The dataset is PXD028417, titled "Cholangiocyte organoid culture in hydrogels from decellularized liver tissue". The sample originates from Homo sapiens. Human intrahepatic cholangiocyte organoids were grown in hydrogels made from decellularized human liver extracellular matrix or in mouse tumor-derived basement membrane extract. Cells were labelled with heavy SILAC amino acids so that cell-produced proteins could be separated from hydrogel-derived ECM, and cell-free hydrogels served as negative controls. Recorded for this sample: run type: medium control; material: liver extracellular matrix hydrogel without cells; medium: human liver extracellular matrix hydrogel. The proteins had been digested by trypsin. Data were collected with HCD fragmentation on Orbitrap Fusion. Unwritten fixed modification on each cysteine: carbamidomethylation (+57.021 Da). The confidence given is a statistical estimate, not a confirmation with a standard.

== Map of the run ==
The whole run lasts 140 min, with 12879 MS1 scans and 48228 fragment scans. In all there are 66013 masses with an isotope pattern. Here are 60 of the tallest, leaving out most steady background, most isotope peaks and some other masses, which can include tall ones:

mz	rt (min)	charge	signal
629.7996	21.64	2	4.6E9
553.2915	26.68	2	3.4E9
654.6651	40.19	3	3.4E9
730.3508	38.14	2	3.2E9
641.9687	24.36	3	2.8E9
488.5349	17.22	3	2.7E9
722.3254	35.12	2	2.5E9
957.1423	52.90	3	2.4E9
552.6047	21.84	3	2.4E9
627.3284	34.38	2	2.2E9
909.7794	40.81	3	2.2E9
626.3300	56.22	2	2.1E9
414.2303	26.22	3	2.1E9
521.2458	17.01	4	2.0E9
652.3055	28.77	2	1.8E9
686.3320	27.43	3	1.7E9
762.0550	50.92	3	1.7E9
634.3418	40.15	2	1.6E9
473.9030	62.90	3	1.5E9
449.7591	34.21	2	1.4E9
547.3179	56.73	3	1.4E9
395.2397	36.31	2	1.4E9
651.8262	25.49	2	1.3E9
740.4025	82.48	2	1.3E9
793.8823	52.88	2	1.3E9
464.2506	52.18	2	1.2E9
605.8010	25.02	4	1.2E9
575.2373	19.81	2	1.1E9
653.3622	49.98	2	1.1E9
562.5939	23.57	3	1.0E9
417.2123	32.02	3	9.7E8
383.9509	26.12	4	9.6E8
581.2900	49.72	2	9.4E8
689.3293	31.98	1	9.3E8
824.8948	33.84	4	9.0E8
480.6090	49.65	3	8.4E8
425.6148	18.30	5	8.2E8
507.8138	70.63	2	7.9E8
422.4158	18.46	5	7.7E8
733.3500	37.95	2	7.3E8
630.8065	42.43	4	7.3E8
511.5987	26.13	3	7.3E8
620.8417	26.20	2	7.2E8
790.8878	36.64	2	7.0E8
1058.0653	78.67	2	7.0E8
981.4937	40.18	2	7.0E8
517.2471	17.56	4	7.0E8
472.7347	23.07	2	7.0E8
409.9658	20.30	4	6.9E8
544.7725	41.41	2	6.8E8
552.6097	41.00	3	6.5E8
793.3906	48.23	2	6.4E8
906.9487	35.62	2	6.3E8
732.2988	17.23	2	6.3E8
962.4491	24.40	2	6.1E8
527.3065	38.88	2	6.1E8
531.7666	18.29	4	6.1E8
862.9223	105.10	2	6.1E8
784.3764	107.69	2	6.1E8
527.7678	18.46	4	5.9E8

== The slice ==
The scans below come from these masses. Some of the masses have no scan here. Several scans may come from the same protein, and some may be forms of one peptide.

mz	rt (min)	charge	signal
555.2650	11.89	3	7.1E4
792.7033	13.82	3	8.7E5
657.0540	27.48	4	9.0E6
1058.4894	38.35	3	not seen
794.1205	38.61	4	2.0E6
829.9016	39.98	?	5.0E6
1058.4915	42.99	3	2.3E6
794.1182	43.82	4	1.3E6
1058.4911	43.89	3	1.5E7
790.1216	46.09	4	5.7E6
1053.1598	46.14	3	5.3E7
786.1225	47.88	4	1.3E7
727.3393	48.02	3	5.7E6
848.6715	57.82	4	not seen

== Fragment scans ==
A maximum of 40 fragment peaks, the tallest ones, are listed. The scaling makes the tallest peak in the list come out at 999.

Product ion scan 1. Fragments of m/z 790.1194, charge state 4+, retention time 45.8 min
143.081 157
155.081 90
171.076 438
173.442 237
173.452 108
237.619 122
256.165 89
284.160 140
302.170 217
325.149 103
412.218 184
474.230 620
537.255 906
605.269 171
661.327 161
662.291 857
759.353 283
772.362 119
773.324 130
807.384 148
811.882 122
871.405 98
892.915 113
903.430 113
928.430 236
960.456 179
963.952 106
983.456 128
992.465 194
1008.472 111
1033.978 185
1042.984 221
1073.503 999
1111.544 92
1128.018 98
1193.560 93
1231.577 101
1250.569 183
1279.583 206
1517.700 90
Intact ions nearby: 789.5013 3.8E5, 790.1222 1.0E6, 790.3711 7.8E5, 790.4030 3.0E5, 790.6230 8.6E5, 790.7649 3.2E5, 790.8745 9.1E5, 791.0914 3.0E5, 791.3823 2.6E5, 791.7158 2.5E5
Peaks accounted for: 474.230 y4; 237.619 y4^2; 605.269 y5; 662.291 y6; 903.430 y8; 960.456 y9; 1073.503 y10; 537.255 y10^2; 1231.577 y12; 772.362 y16^2; 1193.560 b15; 1250.569 b16; 1517.700 b19; 759.353 b19^2; 892.915 b22^2; 928.430 b23^2; 963.952 b24^2; 992.465 b25^2; 1042.984 b26^2; 1128.018 b28^2; 773.324 y7-NH3; 811.882 y17-H2O^2; 983.456 b25-H2O^2; 1033.978 b26-H2O^2; 143.081 int AA; 155.081 int GP; 171.076 int GP[+15.9949]; 284.160 int P[+15.9949]GL; 325.149 int GPP[+15.9949]G; 412.218 int P[+15.9949]GLQ
Peptide call: GGAGP[+15.9949]P[+15.9949]GPEGGKGAAGPP[+15.9949]GPP[+15.9949]GAAGTP[+15.9949]GLQGMP[+15.9949]GER (prob. 15%) / GGAGPP[+15.9949]GP[+15.9949]EGGKGAAGPP[+15.9949]GPP[+15.9949]GAAGTP[+15.9949]GLQGMP[+15.9949]GER (prob. 15%)
The peaks do not settle the modification site.
From: Collagen alpha-1(III) chain (COL3A1, P02461), if the peptide is right

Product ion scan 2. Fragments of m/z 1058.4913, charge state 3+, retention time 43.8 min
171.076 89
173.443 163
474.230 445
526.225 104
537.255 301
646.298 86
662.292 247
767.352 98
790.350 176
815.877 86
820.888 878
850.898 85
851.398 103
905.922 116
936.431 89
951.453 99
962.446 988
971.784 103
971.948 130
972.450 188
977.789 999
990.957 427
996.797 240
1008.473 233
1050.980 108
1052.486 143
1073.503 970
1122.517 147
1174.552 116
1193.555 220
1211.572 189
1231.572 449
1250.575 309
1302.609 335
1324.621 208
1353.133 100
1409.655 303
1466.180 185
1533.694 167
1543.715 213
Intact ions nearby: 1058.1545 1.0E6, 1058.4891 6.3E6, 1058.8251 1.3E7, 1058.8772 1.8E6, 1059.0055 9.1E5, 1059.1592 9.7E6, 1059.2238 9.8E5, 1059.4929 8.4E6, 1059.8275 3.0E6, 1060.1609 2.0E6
Peaks accounted for: 474.230 y4; 662.292 y6; 790.350 y7; 1073.503 y10; 537.255 y10^2; 1174.552 y11; 1231.572 y12; 1302.609 y13; 1543.715 y16; 820.888 y17^2; 905.922 y19^2; 962.446 y20^2; 990.957 y21^2; 1211.572 y27^2; 1324.621 y29^2; 1353.133 y30^2; 1409.655 y31^2; 1466.180 y32^2; 996.797 y33^3; 526.225 b7; 1122.517 b14; 1193.555 b15; 1250.575 b16; 1533.694 b19; 767.352 b19^2; 815.877 b20^2; 936.431 b23^2; 971.948 b24^2; 1050.980 b26^2; 1052.486 precursor-H2O^3; 171.076 int GP[+15.9949]; 972.450 b24^2 iso1
Peptide call: GGAGP[+15.9949]P[+15.9949]GPEGGKGAAGP[+15.9949]P[+15.9949]GPP[+15.9949]GAAGTP[+15.9949]GLQGMP[+15.9949]GER (prob. 40%)
From: Collagen alpha-1(III) chain (COL3A1, P02461), if the peptide is right

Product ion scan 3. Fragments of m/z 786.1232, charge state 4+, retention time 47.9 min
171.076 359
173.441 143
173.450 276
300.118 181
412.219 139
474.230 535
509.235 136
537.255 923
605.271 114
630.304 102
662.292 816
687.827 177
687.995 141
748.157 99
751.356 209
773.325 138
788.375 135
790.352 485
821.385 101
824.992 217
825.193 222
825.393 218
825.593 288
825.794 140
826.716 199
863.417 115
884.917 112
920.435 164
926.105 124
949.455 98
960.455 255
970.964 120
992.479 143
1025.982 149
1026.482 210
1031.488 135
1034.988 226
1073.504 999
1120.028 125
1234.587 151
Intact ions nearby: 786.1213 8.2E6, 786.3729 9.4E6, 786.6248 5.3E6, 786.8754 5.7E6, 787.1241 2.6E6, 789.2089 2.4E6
Peaks accounted for: 474.230 y4; 605.271 y5; 662.292 y6; 790.352 y7; 960.455 y9; 1073.504 y10; 537.255 y10^2; 1234.587 b16; 751.356 b19^2; 884.917 b22^2; 920.435 b23^2; 1034.988 b26^2; 1120.028 b28^2; 773.325 y7-NH3; 1025.982 b26-H2O^2; 1026.482 b26-NH3^2; 171.076 int P[+15.9949]G; 300.118 int P[+15.9949]GE; 412.219 int P[+15.9949]GLQ; 509.235 int P[+15.9949]GPP[+15.9949]GA
Peptide call: GGAGPP[+15.9949]GPEGGKGAAGPP[+15.9949]GPP[+15.9949]GAAGTP[+15.9949]GLQGMP[+15.9949]GER (prob. 35%)
From: Collagen alpha-1(III) chain (COL3A1, P02461), if the peptide is right

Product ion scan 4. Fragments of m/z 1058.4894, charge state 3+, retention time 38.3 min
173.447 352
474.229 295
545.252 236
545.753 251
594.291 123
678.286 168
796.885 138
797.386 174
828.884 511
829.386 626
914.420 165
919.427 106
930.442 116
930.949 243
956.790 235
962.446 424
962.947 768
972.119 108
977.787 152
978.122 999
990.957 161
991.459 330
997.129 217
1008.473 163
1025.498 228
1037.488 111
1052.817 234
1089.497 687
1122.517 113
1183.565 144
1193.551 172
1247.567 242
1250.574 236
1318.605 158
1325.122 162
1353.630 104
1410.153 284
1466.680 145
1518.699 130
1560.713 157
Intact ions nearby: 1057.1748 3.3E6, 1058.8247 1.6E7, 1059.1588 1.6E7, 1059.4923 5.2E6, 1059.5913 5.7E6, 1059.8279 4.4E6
Peaks accounted for: 474.229 y4; 678.286 y6; 919.427 y8; 1089.497 y10; 545.252 y10^2; 1247.567 y12; 1318.605 y13; 828.884 y17^2; 962.446 y20^2; 990.957 y21^2; 1122.517 b14; 1193.551 b15; 1250.574 b16; 1025.498 y10-CH4SO; 1183.565 y12-CH4SO; 796.885 y17-CH4SO^2; 930.442 y20-CH4SO^2; 1052.817 precursor-NH3^3; 545.753 y10^2 iso1; 797.386 y17-CH4SO^2 iso1; 829.386 y17^2 iso1; 930.949 y20-CH4SO^2 iso1; 962.947 y20^2 iso1; 991.459 y21^2 iso1
Peptide call: GGAGP[+15.9949]P[+15.9949]GPEGGKGAAGPP[+15.9949]GPP[+15.9949]GAAGTP[+15.9949]GLQGM[+15.9949]P[+15.9949]GER (prob. 15%) / GGAGPP[+15.9949]GP[+15.9949]EGGKGAAGPP[+15.9949]GPP[+15.9949]GAAGTP[+15.9949]GLQGM[+15.9949]P[+15.9949]GER (prob. 15%)
The peaks do not settle the modification site.
From: Collagen alpha-1(III) chain (COL3A1, P02461), if the peptide is right

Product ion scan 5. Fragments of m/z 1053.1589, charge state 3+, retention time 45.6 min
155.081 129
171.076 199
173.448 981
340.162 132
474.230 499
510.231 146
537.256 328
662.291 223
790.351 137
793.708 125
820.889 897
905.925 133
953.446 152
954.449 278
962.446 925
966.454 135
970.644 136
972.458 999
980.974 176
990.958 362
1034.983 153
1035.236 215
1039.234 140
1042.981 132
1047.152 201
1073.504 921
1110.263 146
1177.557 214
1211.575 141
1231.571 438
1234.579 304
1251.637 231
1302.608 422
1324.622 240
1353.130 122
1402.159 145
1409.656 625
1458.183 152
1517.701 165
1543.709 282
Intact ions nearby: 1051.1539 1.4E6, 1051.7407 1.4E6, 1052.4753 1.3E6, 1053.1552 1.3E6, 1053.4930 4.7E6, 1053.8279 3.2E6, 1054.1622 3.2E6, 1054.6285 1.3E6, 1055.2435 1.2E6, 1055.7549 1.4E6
Peaks accounted for: 474.230 y4; 662.291 y6; 790.351 y7; 1073.504 y10; 537.256 y10^2; 1231.571 y12; 1302.608 y13; 1543.709 y16; 820.889 y17^2; 905.925 y19^2; 962.446 y20^2; 990.958 y21^2; 1211.575 y27^2; 1324.622 y29^2; 1353.130 y30^2; 1409.656 y31^2; 1458.183 y32^2; 340.162 b5; 510.231 b7; 1177.557 b15; 1234.579 b16; 1517.701 b19; 1042.981 b26^2; 953.446 y20-H2O^2; 1047.152 precursor-H2O^3; 155.081 int GP; 171.076 int P[+15.9949]G
Peptide call: GGAGPP[+15.9949]GPEGGKGAAGP[+15.9949]P[+15.9949]GPP[+15.9949]GAAGTP[+15.9949]GLQGMP[+15.9949]GER (prob. 40%)
From: Collagen alpha-1(III) chain (COL3A1, P02461), if the peptide is right

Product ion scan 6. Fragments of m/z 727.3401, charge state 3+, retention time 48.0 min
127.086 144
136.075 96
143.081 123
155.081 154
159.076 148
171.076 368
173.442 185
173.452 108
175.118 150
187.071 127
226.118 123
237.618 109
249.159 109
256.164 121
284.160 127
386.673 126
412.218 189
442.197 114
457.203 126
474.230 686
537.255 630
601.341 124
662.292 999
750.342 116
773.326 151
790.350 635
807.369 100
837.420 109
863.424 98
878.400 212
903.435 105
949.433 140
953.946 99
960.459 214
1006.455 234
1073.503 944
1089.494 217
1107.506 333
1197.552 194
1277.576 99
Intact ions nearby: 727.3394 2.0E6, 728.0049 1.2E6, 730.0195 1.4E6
Peaks accounted for: 175.118 y1; 474.230 y4; 237.618 y4^2; 662.292 y6; 790.350 y7; 903.435 y8; 960.459 y9; 1073.503 y10; 537.255 y10^2; 750.342 b9; 807.369 b10; 878.400 b11; 949.433 b12; 1006.455 b13; 1107.506 b14; 1277.576 b16; 457.203 y4-NH3; 773.326 y7-NH3; 386.673 y7-H2O^2; 1089.494 b14-H2O; 127.086 int GP-CO; 143.081 int AA; 155.081 int GP; 159.076 int GT; 171.076 int P[+15.9949]G; 187.071 int GE; 226.118 int AGP; 284.160 int P[+15.9949]GL; 412.218 int P[+15.9949]GLQ
Peptide call: GAAGPP[+15.9949]GP[+15.9949]P[+15.9949]GAAGTP[+15.9949]GLQGMP[+15.9949]GER (prob. 35%) / GAAGP[+15.9949]P[+15.9949]GPP[+15.9949]GAAGTP[+15.9949]GLQGMP[+15.9949]GER (prob. 35%)
The peaks do not settle the modification site.
From: Collagen alpha-1(III) chain (COL3A1, P02461), if the peptide is right

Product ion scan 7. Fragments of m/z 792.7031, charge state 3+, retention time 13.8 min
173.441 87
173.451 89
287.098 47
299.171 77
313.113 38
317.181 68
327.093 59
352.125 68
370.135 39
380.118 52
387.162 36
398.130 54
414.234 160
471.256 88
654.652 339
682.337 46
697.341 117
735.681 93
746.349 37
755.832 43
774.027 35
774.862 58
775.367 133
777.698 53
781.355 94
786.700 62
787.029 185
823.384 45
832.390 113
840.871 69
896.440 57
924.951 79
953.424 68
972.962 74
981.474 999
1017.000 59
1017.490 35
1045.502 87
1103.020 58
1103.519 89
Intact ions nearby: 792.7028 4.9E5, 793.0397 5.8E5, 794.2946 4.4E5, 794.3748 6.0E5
Peaks accounted for: 317.181 y3; 414.234 y4; 471.256 y5; 682.337 y15^2; 775.367 y17^2; 832.390 y18^2; 896.440 y19^2; 924.951 y20^2; 981.474 y21^2; 1017.000 y22^2; 1045.502 y23^2; 697.341 y23^3; 1103.020 y24^2; 735.681 y24^3; 287.098 b3; 755.832 b17^2; 840.871 b19^2; 953.424 b21^2; 299.171 y3-H2O; 823.384 y18-H2O^2; 972.962 y21-NH3^2; 327.093 b4-NH3; 398.130 b5-NH3; 786.700 precursor-H2O^3; 787.029 precursor-NH3^3; 1103.519 y24^2 iso1
Peptide call: GNDGAP[+15.9949]GKNGERGGP[+15.9949]GGP[+15.9949]GPQGPP[+15.9949]GK (prob. 75%)
From: Collagen alpha-1(III) chain (COL3A1, P02461), if the peptide is right

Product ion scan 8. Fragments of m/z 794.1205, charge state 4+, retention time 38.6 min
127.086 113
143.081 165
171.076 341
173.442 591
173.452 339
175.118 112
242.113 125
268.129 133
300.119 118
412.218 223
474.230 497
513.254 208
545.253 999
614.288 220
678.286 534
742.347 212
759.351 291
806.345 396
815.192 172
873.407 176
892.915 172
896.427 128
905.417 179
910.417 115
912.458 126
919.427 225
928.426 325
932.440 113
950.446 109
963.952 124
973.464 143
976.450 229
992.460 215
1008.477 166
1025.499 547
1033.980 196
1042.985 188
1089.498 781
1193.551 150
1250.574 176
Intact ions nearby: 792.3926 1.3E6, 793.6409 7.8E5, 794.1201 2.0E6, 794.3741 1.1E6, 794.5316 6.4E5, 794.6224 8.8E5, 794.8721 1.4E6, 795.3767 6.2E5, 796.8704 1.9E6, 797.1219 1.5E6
Peaks accounted for: 175.118 y1; 474.230 y4; 678.286 y6; 806.345 y7; 919.427 y8; 976.450 y9; 1089.498 y10; 545.253 y10^2; 1193.551 b15; 1250.574 b16; 759.351 b19^2; 892.915 b22^2; 928.426 b23^2; 963.952 b24^2; 992.460 b25^2; 1042.985 b26^2; 614.288 y6-CH4SO; 742.347 y7-CH4SO; 1025.499 y10-CH4SO; 513.254 y10-CH4SO^2; 1033.980 b26-H2O^2; 143.081 int AA; 171.076 int GP[+15.9949]; 242.113 int AGP[+15.9949]; 268.129 int P[+15.9949]GP; 300.119 int P[+15.9949]GE; 412.218 int P[+15.9949]GLQ
Peptide call: GGAGP[+15.9949]P[+15.9949]GPEGGKGAAGPP[+15.9949]GPP[+15.9949]GAAGTP[+15.9949]GLQGM[+15.9949]P[+15.9949]GER (prob. 15%) / GGAGPP[+15.9949]GP[+15.9949]EGGKGAAGPP[+15.9949]GPP[+15.9949]GAAGTP[+15.9949]GLQGM[+15.9949]P[+15.9949]GER (prob. 15%)
The peaks do not settle the modification site.
From: Collagen alpha-1(III) chain (COL3A1, P02461), if the peptide is right

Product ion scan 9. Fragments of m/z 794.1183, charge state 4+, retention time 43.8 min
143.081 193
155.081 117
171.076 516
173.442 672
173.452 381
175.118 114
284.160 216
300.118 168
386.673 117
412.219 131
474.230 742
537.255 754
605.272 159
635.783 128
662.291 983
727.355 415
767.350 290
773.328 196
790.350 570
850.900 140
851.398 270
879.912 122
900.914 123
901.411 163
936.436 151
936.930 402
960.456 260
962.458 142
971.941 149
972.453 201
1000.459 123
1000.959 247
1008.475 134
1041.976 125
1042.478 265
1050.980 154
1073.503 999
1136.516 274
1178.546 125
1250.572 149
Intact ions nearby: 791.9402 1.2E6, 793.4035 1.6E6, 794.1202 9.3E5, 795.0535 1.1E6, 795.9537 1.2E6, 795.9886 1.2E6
Peaks accounted for: 175.118 y1; 474.230 y4; 605.272 y5; 662.291 y6; 790.350 y7; 960.456 y9; 1073.503 y10; 537.255 y10^2; 1250.572 b16; 767.350 b19^2; 900.914 b22^2; 936.436 b23^2; 971.941 b24^2; 1000.459 b25^2; 1050.980 b26^2; 773.328 y7-NH3; 386.673 y7-H2O^2; 1041.976 b26-H2O^2; 1042.478 b26-NH3^2; 143.081 int AA; 155.081 int GP; 171.076 int GP[+15.9949]; 284.160 int P[+15.9949]GL; 300.118 int P[+15.9949]GE; 412.219 int P[+15.9949]GLQ; 901.411 b22^2 iso1; 1000.959 b25^2 iso1
Peptide call: GGAGP[+15.9949]P[+15.9949]GPEGGKGAAGP[+15.9949]P[+15.9949]GPP[+15.9949]GAAGTP[+15.9949]GLQGMP[+15.9949]GER (prob. 15%) / GGAGPP[+15.9949]GP[+15.9949]EGGKGAAGP[+15.9949]P[+15.9949]GPP[+15.9949]GAAGTP[+15.9949]GLQGMP[+15.9949]GER (prob. 15%)
The peaks do not settle the modification site.
From: Collagen alpha-1(III) chain (COL3A1, P02461), if the peptide is right

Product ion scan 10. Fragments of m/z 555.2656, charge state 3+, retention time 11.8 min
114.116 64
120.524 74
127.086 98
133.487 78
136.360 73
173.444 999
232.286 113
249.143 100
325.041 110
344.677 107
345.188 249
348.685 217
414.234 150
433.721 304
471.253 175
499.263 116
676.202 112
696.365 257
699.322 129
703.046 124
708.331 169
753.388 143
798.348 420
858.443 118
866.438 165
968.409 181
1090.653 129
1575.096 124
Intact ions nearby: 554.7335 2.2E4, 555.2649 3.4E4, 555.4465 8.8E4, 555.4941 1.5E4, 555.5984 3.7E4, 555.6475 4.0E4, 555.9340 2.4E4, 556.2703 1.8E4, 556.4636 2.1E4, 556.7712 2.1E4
Peaks accounted for: 414.234 y4; 471.253 y5; 696.365 y7; 348.685 y7^2; 753.388 y8; 866.438 y9; 433.721 y9^2; 798.348 b9; 968.409 b11
Peptide call: NGERGGP[+15.9949]GGP[+15.9949]GPQGPP[+15.9949]GK (prob. 35%)
From: Collagen alpha-1(III) chain (COL3A1, P02461), if the peptide is right

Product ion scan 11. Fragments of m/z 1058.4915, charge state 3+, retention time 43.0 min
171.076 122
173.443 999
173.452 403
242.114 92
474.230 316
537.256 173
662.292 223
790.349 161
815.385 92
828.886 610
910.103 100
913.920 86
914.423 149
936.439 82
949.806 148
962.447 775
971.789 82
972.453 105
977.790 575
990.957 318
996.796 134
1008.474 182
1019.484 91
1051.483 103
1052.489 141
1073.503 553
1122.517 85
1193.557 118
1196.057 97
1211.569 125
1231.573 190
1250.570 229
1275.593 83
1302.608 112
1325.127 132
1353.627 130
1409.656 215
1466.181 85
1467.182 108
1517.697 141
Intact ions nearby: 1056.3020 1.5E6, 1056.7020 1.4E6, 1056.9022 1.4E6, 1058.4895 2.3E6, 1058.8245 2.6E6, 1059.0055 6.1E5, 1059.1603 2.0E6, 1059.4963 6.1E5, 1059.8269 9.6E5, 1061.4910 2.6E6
Peaks accounted for: 474.230 y4; 662.292 y6; 790.349 y7; 1073.503 y10; 537.256 y10^2; 1231.573 y12; 1302.608 y13; 828.886 y17^2; 913.920 y19^2; 962.447 y20^2; 990.957 y21^2; 1211.569 y27^2; 1409.656 y31^2; 1466.181 y32^2; 996.796 y33^3; 1051.483 b13; 1122.517 b14; 1193.557 b15; 1250.570 b16; 1517.697 b19; 1052.489 precursor-H2O^3; 171.076 int GP[+15.9949]; 242.114 int AGP[+15.9949]; 914.423 y19^2 iso1
Peptide call: GGAGP[+15.9949]P[+15.9949]GPEGGKGAAGPP[+15.9949]GP[+15.9949]P[+15.9949]GAAGTP[+15.9949]GLQGMP[+15.9949]GER (prob. 35%)
From: Collagen alpha-1(III) chain (COL3A1, P02461), if the peptide is right

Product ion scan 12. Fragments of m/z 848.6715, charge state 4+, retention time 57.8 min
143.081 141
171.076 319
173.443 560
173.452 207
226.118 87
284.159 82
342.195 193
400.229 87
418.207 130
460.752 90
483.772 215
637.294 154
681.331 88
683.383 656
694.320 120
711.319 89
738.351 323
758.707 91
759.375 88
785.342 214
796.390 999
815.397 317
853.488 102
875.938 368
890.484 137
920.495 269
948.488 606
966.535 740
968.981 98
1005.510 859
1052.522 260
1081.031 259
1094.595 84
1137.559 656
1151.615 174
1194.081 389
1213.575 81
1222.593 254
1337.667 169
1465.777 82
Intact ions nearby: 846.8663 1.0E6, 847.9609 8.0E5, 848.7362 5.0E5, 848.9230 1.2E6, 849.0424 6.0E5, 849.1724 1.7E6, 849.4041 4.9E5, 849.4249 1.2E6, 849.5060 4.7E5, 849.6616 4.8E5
Peaks accounted for: 400.229 y4; 683.383 y7; 342.195 y7^2; 853.488 y9; 966.535 y10; 483.772 y10^2; 1094.595 y12; 1151.615 y13; 1337.667 y15; 1465.777 y16; 875.938 y19^2; 1052.522 y23^2; 1081.031 y24^2; 1137.559 y25^2; 758.707 y25^3; 1194.081 y26^2; 796.390 y26^3; 1222.593 y27^2; 815.397 y27^3; 681.331 b7; 738.351 b8; 418.207 b9^2; 948.488 b10; 1005.510 b11; 1213.575 b27^2; 920.495 a10; 143.081 int GP[+15.9949]-CO; 171.076 int GP[+15.9949]; 226.118 int GPA; 284.159 int IGP[+15.9949]
Peptide call: DGPRGPTGPIGP[+15.9949]P[+15.9949]GPAGQP[+15.9949]GDKGEGGAP[+15.9949]GLP[+15.9949]GIAGPR (prob. 40%)
From: Collagen alpha-1(III) chain (COL3A1, P02461), if the peptide is right

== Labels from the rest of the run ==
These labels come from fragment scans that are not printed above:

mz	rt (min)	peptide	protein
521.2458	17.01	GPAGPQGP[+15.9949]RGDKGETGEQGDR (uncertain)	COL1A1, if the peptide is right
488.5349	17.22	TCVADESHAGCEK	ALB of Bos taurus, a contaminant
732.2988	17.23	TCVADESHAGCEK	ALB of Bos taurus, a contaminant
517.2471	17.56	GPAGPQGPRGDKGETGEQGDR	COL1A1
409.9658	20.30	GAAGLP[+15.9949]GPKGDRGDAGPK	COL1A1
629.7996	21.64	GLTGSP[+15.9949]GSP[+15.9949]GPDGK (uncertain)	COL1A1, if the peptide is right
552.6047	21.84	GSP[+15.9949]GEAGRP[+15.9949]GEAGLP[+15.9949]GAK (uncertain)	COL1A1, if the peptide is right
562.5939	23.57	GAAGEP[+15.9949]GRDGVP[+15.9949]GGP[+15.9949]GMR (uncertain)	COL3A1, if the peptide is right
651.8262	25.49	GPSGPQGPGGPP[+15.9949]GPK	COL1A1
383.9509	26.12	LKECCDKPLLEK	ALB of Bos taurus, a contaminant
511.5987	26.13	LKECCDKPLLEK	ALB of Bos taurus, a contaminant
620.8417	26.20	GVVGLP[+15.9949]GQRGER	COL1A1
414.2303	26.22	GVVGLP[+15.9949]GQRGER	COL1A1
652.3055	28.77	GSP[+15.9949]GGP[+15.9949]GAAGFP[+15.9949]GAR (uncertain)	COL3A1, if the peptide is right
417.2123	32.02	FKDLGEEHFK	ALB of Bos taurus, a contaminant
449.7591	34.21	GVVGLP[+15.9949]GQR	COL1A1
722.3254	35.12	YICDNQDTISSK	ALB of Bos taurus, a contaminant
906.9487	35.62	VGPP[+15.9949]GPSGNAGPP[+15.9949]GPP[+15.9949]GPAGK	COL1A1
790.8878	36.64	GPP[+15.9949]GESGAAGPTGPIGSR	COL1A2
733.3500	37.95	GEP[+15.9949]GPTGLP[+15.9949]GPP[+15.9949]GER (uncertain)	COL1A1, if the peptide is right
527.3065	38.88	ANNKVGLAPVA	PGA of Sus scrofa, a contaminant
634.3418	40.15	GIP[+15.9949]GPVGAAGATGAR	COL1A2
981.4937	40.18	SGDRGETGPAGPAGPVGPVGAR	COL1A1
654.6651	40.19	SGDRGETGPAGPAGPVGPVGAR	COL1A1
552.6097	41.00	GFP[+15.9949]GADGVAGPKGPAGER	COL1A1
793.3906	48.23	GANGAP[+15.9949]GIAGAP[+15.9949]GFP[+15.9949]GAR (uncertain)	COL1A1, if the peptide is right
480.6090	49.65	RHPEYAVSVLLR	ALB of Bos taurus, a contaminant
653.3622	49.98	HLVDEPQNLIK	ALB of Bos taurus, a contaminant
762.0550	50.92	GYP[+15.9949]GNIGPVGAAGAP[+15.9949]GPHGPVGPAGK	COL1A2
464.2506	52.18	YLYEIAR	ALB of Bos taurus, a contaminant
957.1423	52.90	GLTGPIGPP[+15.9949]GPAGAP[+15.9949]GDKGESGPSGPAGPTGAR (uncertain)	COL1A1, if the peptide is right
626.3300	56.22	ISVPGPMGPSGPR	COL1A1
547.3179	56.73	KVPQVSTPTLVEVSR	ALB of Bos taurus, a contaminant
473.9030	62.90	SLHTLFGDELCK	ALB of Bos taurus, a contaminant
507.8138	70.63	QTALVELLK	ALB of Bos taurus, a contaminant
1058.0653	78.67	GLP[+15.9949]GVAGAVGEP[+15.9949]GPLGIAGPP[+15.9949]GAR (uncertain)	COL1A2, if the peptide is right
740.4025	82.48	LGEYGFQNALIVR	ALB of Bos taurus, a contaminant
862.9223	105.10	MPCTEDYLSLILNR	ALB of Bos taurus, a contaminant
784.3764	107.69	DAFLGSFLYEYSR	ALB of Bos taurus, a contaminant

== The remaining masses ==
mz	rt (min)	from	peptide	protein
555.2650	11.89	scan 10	NGERGGP[+15.9949]GGP[+15.9949]GPQGPP[+15.9949]GK (only a guess)	COL3A1, if the peptide is right
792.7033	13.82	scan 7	GNDGAP[+15.9949]GKNGERGGP[+15.9949]GGP[+15.9949]GPQGPP[+15.9949]GK (uncertain)	COL3A1, if the peptide is right
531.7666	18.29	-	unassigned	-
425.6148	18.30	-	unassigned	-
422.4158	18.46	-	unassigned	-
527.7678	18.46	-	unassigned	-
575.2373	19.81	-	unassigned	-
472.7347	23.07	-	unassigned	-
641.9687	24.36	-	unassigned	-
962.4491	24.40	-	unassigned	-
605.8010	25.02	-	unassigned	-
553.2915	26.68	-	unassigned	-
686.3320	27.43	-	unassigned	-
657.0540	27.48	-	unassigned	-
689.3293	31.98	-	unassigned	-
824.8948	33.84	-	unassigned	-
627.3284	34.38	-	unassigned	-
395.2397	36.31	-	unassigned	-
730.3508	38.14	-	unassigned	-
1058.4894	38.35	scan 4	GGAGP[+15.9949]P[+15.9949]GPEGGKGAAGPP[+15.9949]GPP[+15.9949]GAAGTP[+15.9949]GLQGM[+15.9949]P[+15.9949]GER (only a guess)	COL3A1, if the peptide is right
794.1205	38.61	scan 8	GGAGP[+15.9949]P[+15.9949]GPEGGKGAAGPP[+15.9949]GPP[+15.9949]GAAGTP[+15.9949]GLQGM[+15.9949]P[+15.9949]GER (only a guess)	COL3A1, if the peptide is right
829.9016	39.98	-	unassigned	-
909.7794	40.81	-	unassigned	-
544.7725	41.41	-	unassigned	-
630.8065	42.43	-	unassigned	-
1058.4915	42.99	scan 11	GGAGP[+15.9949]P[+15.9949]GPEGGKGAAGPP[+15.9949]GP[+15.9949]P[+15.9949]GAAGTP[+15.9949]GLQGMP[+15.9949]GER (only a guess)	COL3A1, if the peptide is right
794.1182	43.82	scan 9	GGAGP[+15.9949]P[+15.9949]GPEGGKGAAGP[+15.9949]P[+15.9949]GPP[+15.9949]GAAGTP[+15.9949]GLQGMP[+15.9949]GER (only a guess)	COL3A1, if the peptide is right
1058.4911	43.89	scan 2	GGAGP[+15.9949]P[+15.9949]GPEGGKGAAGP[+15.9949]P[+15.9949]GPP[+15.9949]GAAGTP[+15.9949]GLQGMP[+15.9949]GER (only a guess)	COL3A1, if the peptide is right
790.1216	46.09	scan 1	GGAGP[+15.9949]P[+15.9949]GPEGGKGAAGPP[+15.9949]GPP[+15.9949]GAAGTP[+15.9949]GLQGMP[+15.9949]GER (only a guess)	COL3A1, if the peptide is right
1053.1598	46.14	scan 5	GGAGPP[+15.9949]GPEGGKGAAGP[+15.9949]P[+15.9949]GPP[+15.9949]GAAGTP[+15.9949]GLQGMP[+15.9949]GER (only a guess)	COL3A1, if the peptide is right
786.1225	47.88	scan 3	GGAGPP[+15.9949]GPEGGKGAAGPP[+15.9949]GPP[+15.9949]GAAGTP[+15.9949]GLQGMP[+15.9949]GER (only a guess)	COL3A1, if the peptide is right
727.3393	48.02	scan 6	GAAGPP[+15.9949]GP[+15.9949]P[+15.9949]GAAGTP[+15.9949]GLQGMP[+15.9949]GER (only a guess)	COL3A1, if the peptide is right
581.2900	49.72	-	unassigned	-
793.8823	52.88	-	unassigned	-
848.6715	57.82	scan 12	DGPRGPTGPIGP[+15.9949]P[+15.9949]GPAGQP[+15.9949]GDKGEGGAP[+15.9949]GLP[+15.9949]GIAGPR (only a guess)	COL3A1, if the peptide is right